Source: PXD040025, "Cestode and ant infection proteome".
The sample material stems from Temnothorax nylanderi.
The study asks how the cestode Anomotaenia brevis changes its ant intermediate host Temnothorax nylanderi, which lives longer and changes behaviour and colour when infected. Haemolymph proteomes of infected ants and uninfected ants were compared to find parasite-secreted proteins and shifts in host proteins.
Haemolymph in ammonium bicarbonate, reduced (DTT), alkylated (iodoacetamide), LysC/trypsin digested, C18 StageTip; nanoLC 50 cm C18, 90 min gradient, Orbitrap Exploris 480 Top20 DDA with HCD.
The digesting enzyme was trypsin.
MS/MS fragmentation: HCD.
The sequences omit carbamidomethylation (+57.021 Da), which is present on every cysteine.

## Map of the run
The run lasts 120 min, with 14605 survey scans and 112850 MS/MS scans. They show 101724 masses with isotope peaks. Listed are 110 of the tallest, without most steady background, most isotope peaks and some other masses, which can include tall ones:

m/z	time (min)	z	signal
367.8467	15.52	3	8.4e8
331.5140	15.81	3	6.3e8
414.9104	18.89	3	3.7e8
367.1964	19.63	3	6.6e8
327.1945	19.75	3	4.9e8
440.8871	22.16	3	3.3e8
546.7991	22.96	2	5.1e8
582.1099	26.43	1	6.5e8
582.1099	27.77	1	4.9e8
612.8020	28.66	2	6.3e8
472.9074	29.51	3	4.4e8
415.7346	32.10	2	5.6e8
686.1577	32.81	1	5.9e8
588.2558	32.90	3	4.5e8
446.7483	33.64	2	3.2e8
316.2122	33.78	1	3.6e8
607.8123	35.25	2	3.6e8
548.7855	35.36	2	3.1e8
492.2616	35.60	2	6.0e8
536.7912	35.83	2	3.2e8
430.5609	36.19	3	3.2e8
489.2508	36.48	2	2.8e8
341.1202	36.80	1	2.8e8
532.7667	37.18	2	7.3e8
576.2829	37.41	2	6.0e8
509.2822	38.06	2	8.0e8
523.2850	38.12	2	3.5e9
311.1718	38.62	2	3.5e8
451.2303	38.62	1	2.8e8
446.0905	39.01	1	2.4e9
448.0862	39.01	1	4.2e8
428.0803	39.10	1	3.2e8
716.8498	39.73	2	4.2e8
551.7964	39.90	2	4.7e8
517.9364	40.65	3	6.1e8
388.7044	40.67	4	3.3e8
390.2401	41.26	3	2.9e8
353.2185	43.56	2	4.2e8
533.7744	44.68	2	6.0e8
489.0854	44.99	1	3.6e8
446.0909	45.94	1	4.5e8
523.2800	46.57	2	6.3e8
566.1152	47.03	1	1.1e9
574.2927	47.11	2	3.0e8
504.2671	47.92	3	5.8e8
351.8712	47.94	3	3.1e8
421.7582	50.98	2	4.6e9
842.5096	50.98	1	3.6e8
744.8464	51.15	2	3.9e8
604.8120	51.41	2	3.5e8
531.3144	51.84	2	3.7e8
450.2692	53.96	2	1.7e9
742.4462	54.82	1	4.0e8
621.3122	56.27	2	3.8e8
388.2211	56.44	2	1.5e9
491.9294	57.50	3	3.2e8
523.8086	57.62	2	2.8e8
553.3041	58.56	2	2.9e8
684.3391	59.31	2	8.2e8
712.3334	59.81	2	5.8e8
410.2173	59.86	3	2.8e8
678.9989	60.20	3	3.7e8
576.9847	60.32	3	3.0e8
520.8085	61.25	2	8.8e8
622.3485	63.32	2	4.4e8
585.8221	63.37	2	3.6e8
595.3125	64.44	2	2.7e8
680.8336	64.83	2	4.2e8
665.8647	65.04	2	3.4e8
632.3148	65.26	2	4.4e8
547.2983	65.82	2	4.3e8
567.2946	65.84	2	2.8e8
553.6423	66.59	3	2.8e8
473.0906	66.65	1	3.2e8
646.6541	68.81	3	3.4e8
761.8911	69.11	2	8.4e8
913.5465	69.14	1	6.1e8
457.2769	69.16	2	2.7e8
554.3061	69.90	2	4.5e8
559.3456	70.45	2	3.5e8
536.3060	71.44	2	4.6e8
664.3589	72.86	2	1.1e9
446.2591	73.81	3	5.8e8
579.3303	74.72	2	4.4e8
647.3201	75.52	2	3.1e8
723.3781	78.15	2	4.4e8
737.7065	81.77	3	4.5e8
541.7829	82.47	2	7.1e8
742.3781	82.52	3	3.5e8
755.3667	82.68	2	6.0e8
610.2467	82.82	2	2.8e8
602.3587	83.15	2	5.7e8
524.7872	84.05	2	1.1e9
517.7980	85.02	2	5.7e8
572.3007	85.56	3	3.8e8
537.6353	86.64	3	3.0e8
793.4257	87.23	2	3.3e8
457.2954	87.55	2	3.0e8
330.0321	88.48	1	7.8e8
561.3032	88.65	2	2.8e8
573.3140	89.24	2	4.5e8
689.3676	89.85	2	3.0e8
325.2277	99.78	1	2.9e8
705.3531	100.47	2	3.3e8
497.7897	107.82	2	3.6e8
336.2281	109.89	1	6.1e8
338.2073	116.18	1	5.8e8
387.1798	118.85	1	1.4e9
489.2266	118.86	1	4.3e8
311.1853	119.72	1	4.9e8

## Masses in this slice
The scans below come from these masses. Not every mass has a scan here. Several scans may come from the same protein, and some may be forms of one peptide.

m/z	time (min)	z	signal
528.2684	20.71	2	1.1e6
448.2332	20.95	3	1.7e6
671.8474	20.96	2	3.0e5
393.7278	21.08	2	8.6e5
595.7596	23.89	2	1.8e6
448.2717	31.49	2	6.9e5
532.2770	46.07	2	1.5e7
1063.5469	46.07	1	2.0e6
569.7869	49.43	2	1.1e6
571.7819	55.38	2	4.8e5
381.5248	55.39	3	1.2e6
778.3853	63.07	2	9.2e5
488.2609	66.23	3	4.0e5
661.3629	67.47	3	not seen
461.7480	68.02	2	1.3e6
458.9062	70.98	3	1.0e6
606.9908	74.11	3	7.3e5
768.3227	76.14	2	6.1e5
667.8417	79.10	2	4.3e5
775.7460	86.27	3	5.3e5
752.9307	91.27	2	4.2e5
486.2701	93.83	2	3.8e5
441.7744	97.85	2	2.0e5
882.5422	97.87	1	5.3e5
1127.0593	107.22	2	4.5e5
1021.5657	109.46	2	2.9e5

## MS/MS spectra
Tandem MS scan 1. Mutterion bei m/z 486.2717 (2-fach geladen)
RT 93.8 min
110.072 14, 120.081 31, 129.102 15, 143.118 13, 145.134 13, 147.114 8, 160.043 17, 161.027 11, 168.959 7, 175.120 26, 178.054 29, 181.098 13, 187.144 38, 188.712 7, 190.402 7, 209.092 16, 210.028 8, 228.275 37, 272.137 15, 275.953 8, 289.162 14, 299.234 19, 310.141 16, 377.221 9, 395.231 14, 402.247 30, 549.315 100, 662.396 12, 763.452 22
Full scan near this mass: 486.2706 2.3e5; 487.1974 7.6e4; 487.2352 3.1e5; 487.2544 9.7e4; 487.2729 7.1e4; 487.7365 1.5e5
Best candidate: [-17.0265]-QPTIFLNR
Conf.: 99%
Fragment ions:
175.12,y1
289.16,y2
402.25,y3
549.32,y4
662.40,y5
763.45,y6
209.09,b2
310.14,b3
272.14,y2-NH3
181.10,a2
120.08,imm. F

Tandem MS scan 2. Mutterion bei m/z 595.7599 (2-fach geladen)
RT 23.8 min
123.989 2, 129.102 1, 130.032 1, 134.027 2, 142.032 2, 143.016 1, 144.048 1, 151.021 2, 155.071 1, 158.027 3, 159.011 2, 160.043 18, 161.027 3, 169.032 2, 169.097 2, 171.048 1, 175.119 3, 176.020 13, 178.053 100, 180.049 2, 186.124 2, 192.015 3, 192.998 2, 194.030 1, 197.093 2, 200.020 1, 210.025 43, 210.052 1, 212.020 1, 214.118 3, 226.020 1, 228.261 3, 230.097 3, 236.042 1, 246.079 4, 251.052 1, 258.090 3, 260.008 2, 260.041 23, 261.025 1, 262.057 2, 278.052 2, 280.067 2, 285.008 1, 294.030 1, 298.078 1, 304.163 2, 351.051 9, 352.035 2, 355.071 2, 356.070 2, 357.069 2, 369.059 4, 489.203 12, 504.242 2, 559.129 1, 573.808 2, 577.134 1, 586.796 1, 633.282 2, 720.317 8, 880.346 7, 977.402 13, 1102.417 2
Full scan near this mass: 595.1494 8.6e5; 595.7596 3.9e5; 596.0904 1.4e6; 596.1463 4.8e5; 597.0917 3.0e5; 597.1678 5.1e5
Best candidate: VNPCSEAEER
Conf.: 99%
Fragment ions:
175.12,y1
304.16,y2
504.24,y4
633.28,y5
720.32,y6
880.35,y7
977.40,y8
489.20,y8++
214.12,b2
197.09,b2-NH3
186.12,a2

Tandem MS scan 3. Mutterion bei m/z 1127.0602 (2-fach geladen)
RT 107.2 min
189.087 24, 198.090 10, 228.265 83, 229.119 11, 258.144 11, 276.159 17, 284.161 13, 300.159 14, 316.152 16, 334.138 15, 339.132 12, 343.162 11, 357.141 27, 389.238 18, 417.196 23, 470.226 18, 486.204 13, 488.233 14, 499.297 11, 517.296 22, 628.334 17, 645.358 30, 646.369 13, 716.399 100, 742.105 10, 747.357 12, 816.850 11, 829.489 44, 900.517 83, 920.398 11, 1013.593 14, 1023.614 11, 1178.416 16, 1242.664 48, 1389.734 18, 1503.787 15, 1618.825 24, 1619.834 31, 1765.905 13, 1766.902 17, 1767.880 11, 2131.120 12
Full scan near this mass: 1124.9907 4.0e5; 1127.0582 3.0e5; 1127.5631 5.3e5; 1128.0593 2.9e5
Best candidate: TSIDAFDNFDNIALAQQLEK
Conf.: 99%
Fragment ions:
276.16,y2
389.24,y3
517.30,y4
645.36,y5
716.40,y6
829.49,y7
900.52,y8
1013.59,y9
1242.66,y11
1389.73,y12
1503.79,y13
1618.83,y14
1765.91,y15
189.09,b2
417.20,b4
488.23,b5
258.14,y2-H2O
499.30,y4-H2O
628.33,y5-NH3
284.16,b3-H2O
470.23,b5-H2O
229.12,ID internal
316.15,SID internal
334.14,DAF internal
343.16,DNI internal
1619.83,y14 13C
1766.90,y15 13C

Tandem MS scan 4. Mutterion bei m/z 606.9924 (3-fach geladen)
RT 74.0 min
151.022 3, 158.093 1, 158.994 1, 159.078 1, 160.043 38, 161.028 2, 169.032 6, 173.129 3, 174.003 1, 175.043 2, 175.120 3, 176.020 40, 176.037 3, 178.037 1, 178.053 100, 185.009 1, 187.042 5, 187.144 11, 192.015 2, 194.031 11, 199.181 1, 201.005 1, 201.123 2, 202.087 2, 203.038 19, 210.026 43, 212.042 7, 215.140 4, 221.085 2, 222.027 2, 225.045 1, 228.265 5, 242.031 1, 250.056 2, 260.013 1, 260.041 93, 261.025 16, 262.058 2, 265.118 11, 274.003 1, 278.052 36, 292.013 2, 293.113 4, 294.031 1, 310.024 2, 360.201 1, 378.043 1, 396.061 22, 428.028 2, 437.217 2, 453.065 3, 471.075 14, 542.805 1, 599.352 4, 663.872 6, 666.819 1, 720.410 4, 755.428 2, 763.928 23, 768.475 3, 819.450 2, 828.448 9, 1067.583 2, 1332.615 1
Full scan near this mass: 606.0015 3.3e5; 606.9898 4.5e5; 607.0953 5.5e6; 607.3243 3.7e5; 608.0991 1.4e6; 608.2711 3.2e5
Best candidate: YESLELCRPVLVQGR
Conf.: 90%
Fragment ions:
175.12,y1
360.20,y3
768.48,y7
542.81,y9++
599.35,y10++
663.87,y11++
720.41,y12++
763.93,y13++
828.45,y14++
293.11,b2
158.09,y1-NH3
1067.58,y9-NH3
755.43,y13-NH3++
819.45,y14-H2O++
265.12,a2

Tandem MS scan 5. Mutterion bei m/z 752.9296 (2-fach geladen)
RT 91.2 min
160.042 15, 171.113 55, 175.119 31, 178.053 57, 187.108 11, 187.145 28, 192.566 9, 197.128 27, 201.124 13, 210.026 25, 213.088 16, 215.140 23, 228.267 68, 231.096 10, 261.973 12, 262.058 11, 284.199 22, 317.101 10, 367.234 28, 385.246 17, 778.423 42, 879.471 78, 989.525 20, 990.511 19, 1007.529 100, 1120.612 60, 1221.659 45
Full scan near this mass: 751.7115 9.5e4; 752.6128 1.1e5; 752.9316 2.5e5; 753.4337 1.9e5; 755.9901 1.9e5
Best candidate: AVLTLQTSQLFQR
Conf.: 99%
Fragment ions:
175.12,y1
778.42,y6
879.47,y7
1007.53,y8
1120.61,y9
1221.66,y10
171.11,b2
284.20,b3
385.25,b4
989.53,y8-H2O
990.51,y8-NH3
367.23,b4-H2O
187.15,LT-CO internal
197.13,LT-H2O internal
215.14,LT internal

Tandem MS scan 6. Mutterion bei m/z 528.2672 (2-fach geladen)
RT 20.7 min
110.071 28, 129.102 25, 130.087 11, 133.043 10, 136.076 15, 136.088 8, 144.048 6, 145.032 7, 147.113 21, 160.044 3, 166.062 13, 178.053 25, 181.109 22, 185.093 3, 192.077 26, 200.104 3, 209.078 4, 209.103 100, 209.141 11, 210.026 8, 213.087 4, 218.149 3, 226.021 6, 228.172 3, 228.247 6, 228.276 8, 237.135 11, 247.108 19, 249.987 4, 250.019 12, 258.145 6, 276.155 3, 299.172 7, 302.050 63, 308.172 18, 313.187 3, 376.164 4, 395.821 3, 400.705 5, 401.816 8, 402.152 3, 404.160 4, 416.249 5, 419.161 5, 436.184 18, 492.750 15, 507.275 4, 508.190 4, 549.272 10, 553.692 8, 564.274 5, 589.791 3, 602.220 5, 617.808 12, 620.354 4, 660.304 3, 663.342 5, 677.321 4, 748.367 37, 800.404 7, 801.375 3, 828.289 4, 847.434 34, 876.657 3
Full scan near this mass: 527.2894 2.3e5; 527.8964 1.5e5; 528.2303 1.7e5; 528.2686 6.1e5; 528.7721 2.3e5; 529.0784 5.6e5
Best candidate: AHVAQLCEK
Conf.: 99%
Fragment ions:
147.11,y1
276.16,y2
436.18,y3
549.27,y4
748.37,y6
847.43,y7
492.75,y8++
209.10,b2
308.17,b3
620.35,b6
129.10,y1-H2O
130.09,y1-NH3
258.15,y2-H2O
419.16,y3-NH3
660.30,y5-NH3
181.11,a2
200.10,AQ internal
209.14,HV-CO internal
237.14,HV internal
299.17,VAQ internal
313.19,AQL internal
110.07,imm. H
133.04,imm. C(cam)

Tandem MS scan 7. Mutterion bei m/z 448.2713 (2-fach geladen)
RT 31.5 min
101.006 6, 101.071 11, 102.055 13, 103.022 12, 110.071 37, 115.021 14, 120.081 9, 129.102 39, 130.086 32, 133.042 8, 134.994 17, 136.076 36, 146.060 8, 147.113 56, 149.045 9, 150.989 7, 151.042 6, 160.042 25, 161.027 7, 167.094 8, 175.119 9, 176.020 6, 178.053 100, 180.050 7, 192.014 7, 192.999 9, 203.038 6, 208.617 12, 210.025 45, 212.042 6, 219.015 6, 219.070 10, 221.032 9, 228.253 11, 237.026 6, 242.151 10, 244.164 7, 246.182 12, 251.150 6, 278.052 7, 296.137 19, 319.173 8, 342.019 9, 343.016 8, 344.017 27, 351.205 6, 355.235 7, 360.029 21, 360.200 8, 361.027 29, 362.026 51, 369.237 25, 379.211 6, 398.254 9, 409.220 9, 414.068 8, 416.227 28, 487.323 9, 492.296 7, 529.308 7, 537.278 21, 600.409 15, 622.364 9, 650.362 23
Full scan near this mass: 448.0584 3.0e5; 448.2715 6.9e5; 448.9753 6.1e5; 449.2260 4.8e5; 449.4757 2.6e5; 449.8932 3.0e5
Best candidate: TGHLQLVK
Conf.: 99%
Fragment ions:
147.11,y1
246.18,y2
487.32,y4
244.16,y4++
600.41,y5
369.24,y6++
296.14,b3
409.22,b4
537.28,b5
650.36,b6
129.10,y1-H2O
130.09,y1-NH3
622.36,a6
355.24,LQL internal
379.21,HLQ internal
492.30,HLQL internal
101.07,imm. Q
110.07,imm. H

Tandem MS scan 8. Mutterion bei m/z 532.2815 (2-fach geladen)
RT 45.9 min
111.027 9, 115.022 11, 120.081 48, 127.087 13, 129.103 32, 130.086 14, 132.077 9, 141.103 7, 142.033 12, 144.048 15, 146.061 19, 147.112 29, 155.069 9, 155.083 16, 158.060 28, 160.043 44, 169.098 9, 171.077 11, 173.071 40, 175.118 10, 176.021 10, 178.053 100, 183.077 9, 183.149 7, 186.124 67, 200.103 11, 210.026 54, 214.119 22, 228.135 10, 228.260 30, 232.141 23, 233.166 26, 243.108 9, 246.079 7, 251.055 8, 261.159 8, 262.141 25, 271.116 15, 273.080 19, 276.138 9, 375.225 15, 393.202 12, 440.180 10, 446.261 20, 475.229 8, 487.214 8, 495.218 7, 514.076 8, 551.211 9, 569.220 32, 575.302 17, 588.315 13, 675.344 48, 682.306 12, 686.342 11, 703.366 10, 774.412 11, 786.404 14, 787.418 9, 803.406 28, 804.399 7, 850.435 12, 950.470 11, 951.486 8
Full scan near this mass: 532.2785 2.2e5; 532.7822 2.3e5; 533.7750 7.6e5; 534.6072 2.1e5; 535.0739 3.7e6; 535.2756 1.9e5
Best candidate: IFQSIQDGR
Conf.: 99%
Fragment ions:
175.12,y1
232.14,y2
475.23,y4
588.32,y5
675.34,y6
803.41,y7
950.47,y8
261.16,b2
393.20,y7-H2O++
233.17,a2
120.08,imm. F

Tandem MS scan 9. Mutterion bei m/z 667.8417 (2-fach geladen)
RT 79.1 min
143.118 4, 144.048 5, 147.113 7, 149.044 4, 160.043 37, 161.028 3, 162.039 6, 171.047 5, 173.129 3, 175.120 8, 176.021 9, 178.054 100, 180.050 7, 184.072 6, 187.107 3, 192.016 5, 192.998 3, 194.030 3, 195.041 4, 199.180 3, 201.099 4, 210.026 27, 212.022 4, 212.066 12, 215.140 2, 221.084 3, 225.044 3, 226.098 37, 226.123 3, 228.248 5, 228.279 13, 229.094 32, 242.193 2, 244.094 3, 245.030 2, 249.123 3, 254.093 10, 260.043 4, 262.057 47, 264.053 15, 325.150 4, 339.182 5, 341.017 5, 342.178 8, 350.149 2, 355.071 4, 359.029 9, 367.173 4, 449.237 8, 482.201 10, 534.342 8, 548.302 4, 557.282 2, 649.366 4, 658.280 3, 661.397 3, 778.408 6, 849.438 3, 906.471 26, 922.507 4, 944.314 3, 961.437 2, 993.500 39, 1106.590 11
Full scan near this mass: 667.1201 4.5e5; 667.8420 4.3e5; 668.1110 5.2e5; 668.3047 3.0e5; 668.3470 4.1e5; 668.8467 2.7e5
Best candidate: NNLSGAEDLFVR
Conf.: 99%
Fragment ions:
175.12,y1
534.34,y4
649.37,y5
778.41,y6
849.44,y7
906.47,y8
993.50,y9
1106.59,y10
229.09,b2
342.18,b3
212.07,b2-NH3
325.15,b3-NH3
201.10,a2

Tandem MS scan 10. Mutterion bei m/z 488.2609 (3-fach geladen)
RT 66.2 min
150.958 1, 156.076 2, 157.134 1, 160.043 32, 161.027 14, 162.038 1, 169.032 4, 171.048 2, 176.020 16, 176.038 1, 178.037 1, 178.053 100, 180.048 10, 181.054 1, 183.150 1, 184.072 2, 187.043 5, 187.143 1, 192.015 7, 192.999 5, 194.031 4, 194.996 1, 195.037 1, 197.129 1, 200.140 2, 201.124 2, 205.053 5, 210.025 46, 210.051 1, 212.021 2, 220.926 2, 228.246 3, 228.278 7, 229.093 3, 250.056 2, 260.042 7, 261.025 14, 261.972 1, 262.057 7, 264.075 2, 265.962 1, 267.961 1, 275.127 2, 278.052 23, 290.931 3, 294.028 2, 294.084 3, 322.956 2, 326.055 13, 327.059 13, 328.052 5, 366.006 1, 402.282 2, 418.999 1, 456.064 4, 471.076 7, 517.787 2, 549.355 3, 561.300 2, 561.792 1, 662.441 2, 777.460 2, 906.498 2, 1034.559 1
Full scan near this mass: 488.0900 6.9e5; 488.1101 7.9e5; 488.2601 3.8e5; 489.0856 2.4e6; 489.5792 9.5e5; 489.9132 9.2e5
Relative to scan 9, this peptide measures about 128.09 Da heavier. Recurring here: scan 9's b2. Moved by the same mass: scan 9's y4 to 662.44 (y5 here), y5 to 777.46 (y6 here), y6 to 906.50 (y7 here), y8 to 1034.56 (y9 here).
Best candidate: NNLSGAEDLFVRK
Conf.: 90%
Fragment ions:
402.28,y3
549.36,y4
662.44,y5
777.46,y6
906.50,y7
1034.56,y9
517.79,y9++
561.30,y10++
229.09,b2

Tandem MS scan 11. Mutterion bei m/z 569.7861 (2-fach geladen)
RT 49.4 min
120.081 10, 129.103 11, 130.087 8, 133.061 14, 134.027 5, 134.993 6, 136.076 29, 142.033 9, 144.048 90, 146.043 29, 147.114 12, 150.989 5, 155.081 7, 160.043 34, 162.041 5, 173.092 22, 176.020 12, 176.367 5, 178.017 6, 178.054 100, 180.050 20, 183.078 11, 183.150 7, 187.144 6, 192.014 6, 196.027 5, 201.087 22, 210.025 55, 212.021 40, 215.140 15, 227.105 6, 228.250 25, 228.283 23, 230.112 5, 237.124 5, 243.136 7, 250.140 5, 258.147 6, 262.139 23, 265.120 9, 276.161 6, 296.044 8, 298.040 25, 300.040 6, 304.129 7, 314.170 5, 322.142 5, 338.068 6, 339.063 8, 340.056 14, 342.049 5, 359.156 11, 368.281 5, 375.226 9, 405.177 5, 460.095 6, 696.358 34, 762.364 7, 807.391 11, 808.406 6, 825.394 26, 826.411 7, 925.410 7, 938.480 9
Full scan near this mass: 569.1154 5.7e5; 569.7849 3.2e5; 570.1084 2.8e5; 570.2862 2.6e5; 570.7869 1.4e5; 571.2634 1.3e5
Best candidate: EALEGTYIDK
Conf.: 99%
Fragment ions:
147.11,y1
262.14,y2
375.23,y3
696.36,y6
825.39,y7
938.48,y8
201.09,b2
314.17,b3
129.10,y1-H2O
130.09,y1-NH3
807.39,y7-H2O
183.08,b2-H2O
173.09,a2
304.13,GTY-H2O internal
322.14,GTY internal
136.08,imm. Y

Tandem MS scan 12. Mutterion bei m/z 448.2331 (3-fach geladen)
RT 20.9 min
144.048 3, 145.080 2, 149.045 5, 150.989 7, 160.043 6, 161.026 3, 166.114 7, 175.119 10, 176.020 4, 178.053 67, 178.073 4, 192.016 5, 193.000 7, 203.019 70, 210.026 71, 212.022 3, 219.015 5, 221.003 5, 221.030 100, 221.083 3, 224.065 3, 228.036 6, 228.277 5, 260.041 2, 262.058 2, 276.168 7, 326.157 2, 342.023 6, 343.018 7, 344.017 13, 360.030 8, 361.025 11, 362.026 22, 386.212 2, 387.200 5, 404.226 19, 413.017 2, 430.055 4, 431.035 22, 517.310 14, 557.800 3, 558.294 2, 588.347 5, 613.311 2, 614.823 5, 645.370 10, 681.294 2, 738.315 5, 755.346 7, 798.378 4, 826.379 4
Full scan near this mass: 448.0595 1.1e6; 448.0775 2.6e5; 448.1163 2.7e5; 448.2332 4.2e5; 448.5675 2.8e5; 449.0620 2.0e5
Best candidate: NNRPSEGALQTR
Conf.: 99%
Fragment ions:
175.12,y1
276.17,y2
404.23,y3
517.31,y4
588.35,y5
645.37,y6
557.80,y10++
614.82,y11++
755.35,b7
826.38,b8
386.21,y3-H2O
387.20,y3-NH3
681.29,b6-NH3
738.32,b7-NH3

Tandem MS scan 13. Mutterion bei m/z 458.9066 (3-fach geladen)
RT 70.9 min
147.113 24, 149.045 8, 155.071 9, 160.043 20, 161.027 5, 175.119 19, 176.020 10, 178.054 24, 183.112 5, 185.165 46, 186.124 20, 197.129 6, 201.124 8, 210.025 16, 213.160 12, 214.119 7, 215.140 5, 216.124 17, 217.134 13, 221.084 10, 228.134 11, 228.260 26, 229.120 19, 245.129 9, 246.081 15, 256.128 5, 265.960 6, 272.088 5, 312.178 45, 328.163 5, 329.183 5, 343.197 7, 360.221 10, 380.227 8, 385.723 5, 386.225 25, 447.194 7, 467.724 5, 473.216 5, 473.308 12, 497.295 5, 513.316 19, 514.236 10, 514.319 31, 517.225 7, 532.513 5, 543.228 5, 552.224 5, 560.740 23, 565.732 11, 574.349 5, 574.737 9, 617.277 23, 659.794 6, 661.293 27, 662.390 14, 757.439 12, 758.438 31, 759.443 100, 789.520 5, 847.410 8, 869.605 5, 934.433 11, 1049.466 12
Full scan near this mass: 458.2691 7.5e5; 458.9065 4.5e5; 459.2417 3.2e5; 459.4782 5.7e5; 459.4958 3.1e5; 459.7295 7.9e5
Best candidate: IVLDSSVFSDHR
Conf.: 99%
Fragment ions:
175.12,y1
312.18,y2
514.24,y4
847.41,y7
934.43,y8
467.72,y8++
1049.47,y9
213.16,b2
185.17,a2

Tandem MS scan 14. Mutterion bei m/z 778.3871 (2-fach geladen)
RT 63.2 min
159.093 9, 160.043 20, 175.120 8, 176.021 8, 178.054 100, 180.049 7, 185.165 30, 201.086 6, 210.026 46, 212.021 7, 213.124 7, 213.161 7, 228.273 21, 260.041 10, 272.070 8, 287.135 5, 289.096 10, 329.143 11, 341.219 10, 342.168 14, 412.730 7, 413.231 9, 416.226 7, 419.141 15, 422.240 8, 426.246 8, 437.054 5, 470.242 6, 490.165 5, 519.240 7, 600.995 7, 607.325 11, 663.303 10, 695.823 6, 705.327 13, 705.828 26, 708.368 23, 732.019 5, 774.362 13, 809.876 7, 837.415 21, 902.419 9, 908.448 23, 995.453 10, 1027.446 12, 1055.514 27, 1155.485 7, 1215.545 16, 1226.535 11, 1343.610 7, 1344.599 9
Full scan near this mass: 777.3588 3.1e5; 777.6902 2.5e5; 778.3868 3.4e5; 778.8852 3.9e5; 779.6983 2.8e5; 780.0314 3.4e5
Best candidate: VIQCFAETGQFQK
Conf.: 99%
Fragment ions:
422.24,y3
607.33,y5
708.37,y6
837.42,y7
908.45,y8
1055.51,y9
1215.55,y10
1343.61,y11
213.16,b2
341.22,b3
663.30,y11-H2O++
185.17,a2
287.14,TGQ internal

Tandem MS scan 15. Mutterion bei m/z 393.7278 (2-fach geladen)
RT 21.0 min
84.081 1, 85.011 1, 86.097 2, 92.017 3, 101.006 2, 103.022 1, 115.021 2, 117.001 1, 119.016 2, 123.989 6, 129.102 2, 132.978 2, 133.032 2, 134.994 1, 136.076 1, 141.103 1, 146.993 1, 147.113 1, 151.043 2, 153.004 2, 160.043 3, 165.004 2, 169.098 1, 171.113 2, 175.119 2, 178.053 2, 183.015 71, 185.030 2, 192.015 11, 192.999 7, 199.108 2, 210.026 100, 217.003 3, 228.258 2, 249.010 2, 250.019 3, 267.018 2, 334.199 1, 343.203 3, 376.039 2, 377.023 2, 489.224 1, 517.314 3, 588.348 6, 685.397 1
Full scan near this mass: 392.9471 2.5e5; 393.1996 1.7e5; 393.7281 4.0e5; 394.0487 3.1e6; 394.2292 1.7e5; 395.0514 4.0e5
Best candidate: TPATIQR
Conf.: 90%
Fragment ions:
175.12,y1
517.31,y4
588.35,y5
685.40,y6
343.20,y6++
199.11,b2
334.20,y6-H2O++
171.11,a2
86.10,imm. L/I

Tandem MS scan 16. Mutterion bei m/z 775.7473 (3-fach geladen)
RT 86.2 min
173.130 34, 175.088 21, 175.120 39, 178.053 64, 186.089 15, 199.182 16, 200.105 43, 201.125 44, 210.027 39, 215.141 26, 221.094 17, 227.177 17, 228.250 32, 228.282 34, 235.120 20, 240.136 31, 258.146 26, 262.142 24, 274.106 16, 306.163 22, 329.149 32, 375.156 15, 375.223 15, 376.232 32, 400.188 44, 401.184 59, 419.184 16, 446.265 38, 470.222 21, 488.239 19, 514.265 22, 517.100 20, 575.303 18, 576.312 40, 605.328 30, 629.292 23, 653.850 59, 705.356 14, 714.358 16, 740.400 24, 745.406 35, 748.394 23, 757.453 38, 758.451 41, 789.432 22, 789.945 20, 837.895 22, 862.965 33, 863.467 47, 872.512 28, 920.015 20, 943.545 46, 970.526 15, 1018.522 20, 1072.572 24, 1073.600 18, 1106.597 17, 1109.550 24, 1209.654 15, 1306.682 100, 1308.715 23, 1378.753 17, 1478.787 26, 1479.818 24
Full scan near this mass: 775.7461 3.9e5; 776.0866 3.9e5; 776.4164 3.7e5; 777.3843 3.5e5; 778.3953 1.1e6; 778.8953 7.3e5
Best candidate: ISGETIFVTAPHEASGGIIGVNR
Conf.: 99%
Fragment ions:
175.12,y1
872.51,y9
943.55,y10
1072.57,y11
1209.65,y12
605.33,y12++
1306.68,y13
653.85,y13++
1478.79,y15
789.43,y16++
862.97,y17++
1106.60,y22++
201.13,b2
258.15,b3
488.24,b5
748.39,b7
240.14,b3-H2O
470.22,b5-H2O
173.13,a2
274.11,SGE internal
375.16,SGET internal
863.47,y17++ 13C

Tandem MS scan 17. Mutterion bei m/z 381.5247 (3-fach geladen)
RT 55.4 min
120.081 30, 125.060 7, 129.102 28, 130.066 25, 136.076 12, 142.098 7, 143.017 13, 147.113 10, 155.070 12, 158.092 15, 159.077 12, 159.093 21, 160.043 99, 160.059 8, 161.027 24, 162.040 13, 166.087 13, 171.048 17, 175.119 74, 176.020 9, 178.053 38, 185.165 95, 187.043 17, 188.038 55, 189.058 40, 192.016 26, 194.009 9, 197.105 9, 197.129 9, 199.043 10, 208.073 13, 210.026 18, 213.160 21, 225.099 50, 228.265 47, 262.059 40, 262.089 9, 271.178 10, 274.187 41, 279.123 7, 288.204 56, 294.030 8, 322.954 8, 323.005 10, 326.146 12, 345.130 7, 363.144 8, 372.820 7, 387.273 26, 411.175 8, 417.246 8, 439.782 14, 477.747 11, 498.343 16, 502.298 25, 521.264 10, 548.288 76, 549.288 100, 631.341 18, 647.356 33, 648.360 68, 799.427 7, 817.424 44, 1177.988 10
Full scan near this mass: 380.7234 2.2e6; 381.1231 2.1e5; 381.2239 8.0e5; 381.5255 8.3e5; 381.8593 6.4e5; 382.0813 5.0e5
Best candidate: TSHWEDLVR
Conf.: 99%
Fragment ions:
175.12,y1
274.19,y2
387.27,y3
502.30,y4
631.34,y5
817.42,y6
477.75,y7++
521.26,y8++
326.15,b3
158.09,y1-NH3
159.09,imm. W

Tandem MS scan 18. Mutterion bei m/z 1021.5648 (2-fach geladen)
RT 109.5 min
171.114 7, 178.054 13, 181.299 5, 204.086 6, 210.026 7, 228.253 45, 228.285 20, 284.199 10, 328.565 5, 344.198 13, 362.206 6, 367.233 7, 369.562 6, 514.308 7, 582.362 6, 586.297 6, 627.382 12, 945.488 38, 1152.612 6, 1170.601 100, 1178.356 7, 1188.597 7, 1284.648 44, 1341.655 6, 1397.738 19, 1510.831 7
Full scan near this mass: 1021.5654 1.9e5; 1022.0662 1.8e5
Best candidate: AVLFTLLNPQPNGAGFAGVR
Conf.: 90%
Fragment ions:
945.49,y10
1170.60,y12
1284.65,y13
1397.74,y14
1510.83,y15
171.11,b2
284.20,b3
514.31,b5-H2O
627.38,b6-H2O

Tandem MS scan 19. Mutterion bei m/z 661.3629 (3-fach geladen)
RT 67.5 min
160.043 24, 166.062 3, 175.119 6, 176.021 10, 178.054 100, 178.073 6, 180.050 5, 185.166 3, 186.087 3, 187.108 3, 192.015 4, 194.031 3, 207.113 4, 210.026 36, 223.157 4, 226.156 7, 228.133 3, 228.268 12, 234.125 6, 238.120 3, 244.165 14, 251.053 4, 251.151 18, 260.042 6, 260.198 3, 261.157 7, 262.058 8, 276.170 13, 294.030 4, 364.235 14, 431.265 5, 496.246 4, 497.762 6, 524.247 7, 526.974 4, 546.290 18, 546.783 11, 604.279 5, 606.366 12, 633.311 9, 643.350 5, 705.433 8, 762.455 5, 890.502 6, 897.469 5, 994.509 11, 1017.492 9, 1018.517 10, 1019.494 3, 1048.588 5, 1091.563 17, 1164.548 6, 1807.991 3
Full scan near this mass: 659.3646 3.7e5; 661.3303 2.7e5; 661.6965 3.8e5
Best candidate: LHIIEVGQPPTGNHPFPK isolated at M+1
Conf.: 99%
Fragment ions:
244.17,y2
897.47,y8
994.51,y9
497.76,y9++
1091.56,y10
546.29,y10++
251.15,b2
364.24,b3
606.37,b5
705.43,b6
762.46,b7
890.50,b8
226.16,y2-H2O
223.16,a2

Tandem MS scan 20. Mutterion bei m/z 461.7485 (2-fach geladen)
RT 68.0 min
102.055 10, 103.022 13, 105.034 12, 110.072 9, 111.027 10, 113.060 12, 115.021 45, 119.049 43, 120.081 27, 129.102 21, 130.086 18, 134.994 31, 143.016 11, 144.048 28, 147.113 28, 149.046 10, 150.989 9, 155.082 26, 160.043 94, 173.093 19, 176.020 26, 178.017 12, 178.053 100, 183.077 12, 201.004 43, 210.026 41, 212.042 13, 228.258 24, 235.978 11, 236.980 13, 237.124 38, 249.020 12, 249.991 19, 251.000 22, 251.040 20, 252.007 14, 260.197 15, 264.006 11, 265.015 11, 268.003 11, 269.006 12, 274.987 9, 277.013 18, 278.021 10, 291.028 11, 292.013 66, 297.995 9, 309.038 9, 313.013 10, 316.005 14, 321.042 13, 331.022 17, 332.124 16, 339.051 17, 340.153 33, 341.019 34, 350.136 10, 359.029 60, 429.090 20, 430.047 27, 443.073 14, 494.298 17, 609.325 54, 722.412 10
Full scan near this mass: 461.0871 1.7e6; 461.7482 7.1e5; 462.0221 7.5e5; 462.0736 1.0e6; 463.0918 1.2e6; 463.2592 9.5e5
Best candidate: EAIDSFIK
Conf.: 90%
Fragment ions:
147.11,y1
260.20,y2
494.30,y4
609.33,y5
722.41,y6
129.10,y1-H2O
130.09,y1-NH3
183.08,b2-H2O
102.06,a1
173.09,a2
120.08,imm. F

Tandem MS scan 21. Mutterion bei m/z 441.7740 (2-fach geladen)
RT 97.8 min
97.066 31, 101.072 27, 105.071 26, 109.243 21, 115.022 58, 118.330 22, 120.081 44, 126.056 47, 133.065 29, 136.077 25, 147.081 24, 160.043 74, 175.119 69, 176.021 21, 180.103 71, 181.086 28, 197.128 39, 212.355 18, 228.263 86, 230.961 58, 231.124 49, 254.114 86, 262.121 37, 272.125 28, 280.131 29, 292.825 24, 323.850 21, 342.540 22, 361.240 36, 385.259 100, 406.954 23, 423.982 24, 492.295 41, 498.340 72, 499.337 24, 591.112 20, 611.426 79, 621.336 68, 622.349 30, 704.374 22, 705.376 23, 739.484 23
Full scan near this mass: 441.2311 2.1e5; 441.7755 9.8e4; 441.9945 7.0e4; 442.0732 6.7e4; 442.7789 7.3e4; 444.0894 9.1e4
Best candidate: [+42.0106]-TQLLPIR
Conf.: 99%
Fragment ions:
175.12,y1
385.26,y3
498.34,y4
611.43,y5
739.48,y6
272.13,b2
254.11,b2-H2O
101.07,imm. Q

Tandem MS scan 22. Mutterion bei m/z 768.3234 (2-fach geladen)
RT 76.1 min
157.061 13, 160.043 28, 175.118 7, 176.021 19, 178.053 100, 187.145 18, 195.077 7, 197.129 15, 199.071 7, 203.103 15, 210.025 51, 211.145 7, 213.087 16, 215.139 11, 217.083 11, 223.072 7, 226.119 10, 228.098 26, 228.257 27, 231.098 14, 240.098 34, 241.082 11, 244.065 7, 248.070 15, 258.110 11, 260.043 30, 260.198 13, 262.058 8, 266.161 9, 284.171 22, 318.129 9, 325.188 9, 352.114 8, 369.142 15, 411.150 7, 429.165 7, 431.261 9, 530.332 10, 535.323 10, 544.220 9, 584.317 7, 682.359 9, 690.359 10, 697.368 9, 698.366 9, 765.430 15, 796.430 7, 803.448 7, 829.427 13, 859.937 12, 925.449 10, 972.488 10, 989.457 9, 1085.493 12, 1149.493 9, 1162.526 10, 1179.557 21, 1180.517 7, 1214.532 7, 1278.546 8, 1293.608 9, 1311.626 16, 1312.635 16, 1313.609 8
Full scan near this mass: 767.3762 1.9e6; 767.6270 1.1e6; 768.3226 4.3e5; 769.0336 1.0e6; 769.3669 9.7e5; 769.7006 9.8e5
Best candidate: EQECCFM[+15.9949]FQIK
Conf.: 99%
Fragment ions:
260.20,y2
535.32,y4
682.36,y5
829.43,y6
989.46,y7
1149.49,y8
1278.55,y9
258.11,b2
765.43,y6-CH4SO
1085.49,y8-CH4SO
1214.53,y9-CH4SO
240.10,b2-H2O
241.08,b2-NH3
369.14,b3-H2O

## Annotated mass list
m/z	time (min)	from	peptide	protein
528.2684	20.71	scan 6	AHVAQLCEK	Clathrin heavy chain (A0A6J1PUT8)
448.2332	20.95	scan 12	NNRPSEGALQTR	Clathrin heavy chain (A0A6J1PUT8)
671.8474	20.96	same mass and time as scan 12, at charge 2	NNRPSEGALQTR	Clathrin heavy chain (A0A6J1PUT8)
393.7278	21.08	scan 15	TPATIQR	Clathrin heavy chain (A0A6J1PUT8)
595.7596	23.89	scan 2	VNPCSEAEER	MD-2-related lipid-recognition protein-like (A0A6J1QHF5)
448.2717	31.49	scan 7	TGHLQLVK	Clathrin heavy chain (A0A6J1PUT8)
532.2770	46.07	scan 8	IFQSIQDGR	Ras-related protein Rab-14 (A0A4V3SAE3)
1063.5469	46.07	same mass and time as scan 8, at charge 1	IFQSIQDGR	Ras-related protein Rab-14 (A0A4V3SAE3)
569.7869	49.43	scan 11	EALEGTYIDK	Small ribosomal subunit protein uS17 (A0A6J1PX62)
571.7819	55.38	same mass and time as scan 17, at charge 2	TSHWEDLVR	Clathrin heavy chain (A0A6J1PUT8)
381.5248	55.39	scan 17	TSHWEDLVR	Clathrin heavy chain (A0A6J1PUT8)
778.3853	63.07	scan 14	VIQCFAETGQFQK	Clathrin heavy chain (A0A6J1PUT8)
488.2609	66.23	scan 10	NNLSGAEDLFVRK	Clathrin heavy chain (A0A6J1PUT8)
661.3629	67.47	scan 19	LHIIEVGQPPTGNHPFPK isolated at M+1	Clathrin heavy chain (A0A6J1PUT8)
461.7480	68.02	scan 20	EAIDSFIK	Clathrin heavy chain (A0A6J1PUT8)
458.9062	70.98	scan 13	IVLDSSVFSDHR	Clathrin heavy chain (A0A6J1PUT8)
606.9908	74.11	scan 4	YESLELCRPVLVQGR	Clathrin heavy chain (A0A6J1PUT8)
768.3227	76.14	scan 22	EQECCFM[+15.9949]FQIK	MD-2-related lipid-recognition protein-like (A0A6J1QHF5)
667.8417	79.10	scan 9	NNLSGAEDLFVR	Clathrin heavy chain (A0A6J1PUT8)
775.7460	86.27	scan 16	ISGETIFVTAPHEASGGIIGVNR	Clathrin heavy chain (A0A6J1PUT8)
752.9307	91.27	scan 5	AVLTLQTSQLFQR	Ras-related protein Rab-14 (A0A4V3SAE3)
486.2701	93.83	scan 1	[-17.0265]-QPTIFLNR	Small ribosomal subunit protein uS17 (A0A6J1PX62)
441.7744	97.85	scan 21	[+42.0106]-TQLLPIR	Clathrin heavy chain (A0A6J1PUT8)
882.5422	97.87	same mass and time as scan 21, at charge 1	[+42.0106]-TQLLPIR	Clathrin heavy chain (A0A6J1PUT8)
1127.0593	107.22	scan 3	TSIDAFDNFDNIALAQQLEK	Clathrin heavy chain (A0A6J1PUT8)
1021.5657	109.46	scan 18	AVLFTLLNPQPNGAGFAGVR	Ras-related protein Rab-14 (A0A4V3SAE3)

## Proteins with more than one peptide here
- Scans 1 and 11: 2 peptides of Small ribosomal subunit protein uS17 (LOC112456304, A0A6J1PX62, Temnothorax curvispinosus). These scans cover residues 12-19 and 46-55 of its 155 residues.
- Scans 2 and 22: 2 peptides of MD-2-related lipid-recognition protein-like (LOC112460696, A0A6J1QHF5, Temnothorax curvispinosus). These scans cover residues 105-114 and 203-213 of its 216 residues.
- Scans 3, 4, 6, 7, 9, 10, 12, 13, 14, 15, 16, 17, 19, 20 and 21: 15 peptides of Clathrin heavy chain (LOC112455739, A0A6J1PUT8, Temnothorax curvispinosus). These scans cover residues 2-8, 228-245, 298-320, 355-367, 394-400, 430-444, 488-500, 572-583, 611-619, 1011-1022, 1123-1130, 1147-1155, 1442-1449 and 1482-1501 of its 1676 residues.
- Scans 5, 8 and 18: 3 peptides of Ras-related protein Rab-14 (DBV15_06812, A0A4V3SAE3, Temnothorax longispinosus). These scans cover residues 172-180 and 212-244 of its 362 residues.